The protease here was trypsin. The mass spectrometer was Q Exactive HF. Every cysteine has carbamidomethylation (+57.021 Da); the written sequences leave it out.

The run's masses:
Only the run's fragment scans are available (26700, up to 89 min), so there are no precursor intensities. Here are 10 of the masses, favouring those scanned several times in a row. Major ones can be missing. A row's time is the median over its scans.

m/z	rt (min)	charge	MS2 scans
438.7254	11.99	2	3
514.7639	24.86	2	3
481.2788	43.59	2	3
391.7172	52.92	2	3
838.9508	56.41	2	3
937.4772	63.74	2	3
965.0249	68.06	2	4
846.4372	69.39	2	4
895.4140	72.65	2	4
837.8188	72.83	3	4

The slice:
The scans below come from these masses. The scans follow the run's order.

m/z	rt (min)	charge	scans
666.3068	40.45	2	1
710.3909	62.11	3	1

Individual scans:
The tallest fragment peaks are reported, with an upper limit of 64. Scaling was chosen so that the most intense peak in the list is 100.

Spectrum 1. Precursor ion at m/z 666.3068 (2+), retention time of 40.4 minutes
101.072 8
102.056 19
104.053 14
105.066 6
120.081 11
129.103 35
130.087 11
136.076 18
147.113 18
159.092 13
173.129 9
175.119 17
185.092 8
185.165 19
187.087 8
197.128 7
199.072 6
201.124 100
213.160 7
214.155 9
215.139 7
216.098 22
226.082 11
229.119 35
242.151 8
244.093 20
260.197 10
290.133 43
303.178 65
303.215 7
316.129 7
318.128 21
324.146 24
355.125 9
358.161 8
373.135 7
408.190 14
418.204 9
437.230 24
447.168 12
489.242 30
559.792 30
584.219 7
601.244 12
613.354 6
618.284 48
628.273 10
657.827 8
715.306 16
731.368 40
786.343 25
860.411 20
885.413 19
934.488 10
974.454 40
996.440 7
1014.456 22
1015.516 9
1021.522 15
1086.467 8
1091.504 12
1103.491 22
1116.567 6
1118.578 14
Annotated peaks: y_1 at 175.119, y_2 at 303.178, y_3 at 418.204, y_4 at 489.242, y_5 at 618.284, y_6 at 731.368, y_7 at 860.411, y_8 at 974.454, y_9 at 1103.491, b_2 at 229.119, b_3 at 358.161, b_5 at 601.244, y_9-NH3 at 1086.467, b_5-NH3 at 584.219, a_2 at 201.124, int. EN-CO at 216.098, int. EN-H2O at 226.082, int. EN at 244.093, int. ENE-H2O at 355.125, int. ENE at 373.135, imm Q at 101.072, imm E at 102.056
Putative IDs:
1) DLENELEADQR: very high

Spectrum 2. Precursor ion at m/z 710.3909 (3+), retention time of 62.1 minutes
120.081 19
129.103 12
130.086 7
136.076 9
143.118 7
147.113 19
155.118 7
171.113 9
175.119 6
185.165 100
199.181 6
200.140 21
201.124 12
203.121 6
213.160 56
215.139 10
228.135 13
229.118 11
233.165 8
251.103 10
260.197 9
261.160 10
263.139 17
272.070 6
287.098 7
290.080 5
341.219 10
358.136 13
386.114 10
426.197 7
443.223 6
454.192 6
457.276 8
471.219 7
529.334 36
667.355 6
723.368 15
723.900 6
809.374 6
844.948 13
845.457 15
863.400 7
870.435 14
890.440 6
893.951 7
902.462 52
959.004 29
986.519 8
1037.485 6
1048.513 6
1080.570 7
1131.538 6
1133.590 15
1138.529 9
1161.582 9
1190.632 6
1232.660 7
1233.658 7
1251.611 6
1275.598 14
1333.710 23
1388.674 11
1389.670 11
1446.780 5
Annotated peaks: y_1 at 147.113, y_2 at 260.197, y_5 at 529.334, y_9 at 986.519, y_10 at 1133.590, y_11 at 1232.660, y_12 at 1333.710, y_12²⁺ at 667.355, y_13 at 1446.780, y_13²⁺ at 723.900, y_16²⁺ at 844.948, y_17²⁺ at 902.462, y_18²⁺ at 959.004, b_2 at 213.160, y_1-H2O at 129.103, y_1-NH3 at 130.086, y_17-NH3²⁺ at 893.951, a_2 at 185.165, int. TV at 201.124, int. IT at 215.139, int. IN[Deamidated] at 229.118, int. N[Deamidated]GN at 287.098, int. N[Deamidated]GNA at 358.136, imm F at 120.081, y_16²⁺ iso1 at 845.457, y_11 iso1 at 1233.658
Putative IDs:
1) LVIN[Deamidated]GNAITVFGERDPTAIK: high

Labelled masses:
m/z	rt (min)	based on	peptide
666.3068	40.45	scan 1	DLENELEADQR
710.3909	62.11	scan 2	LVIN[Deamidated]GNAITVFGERDPTAIK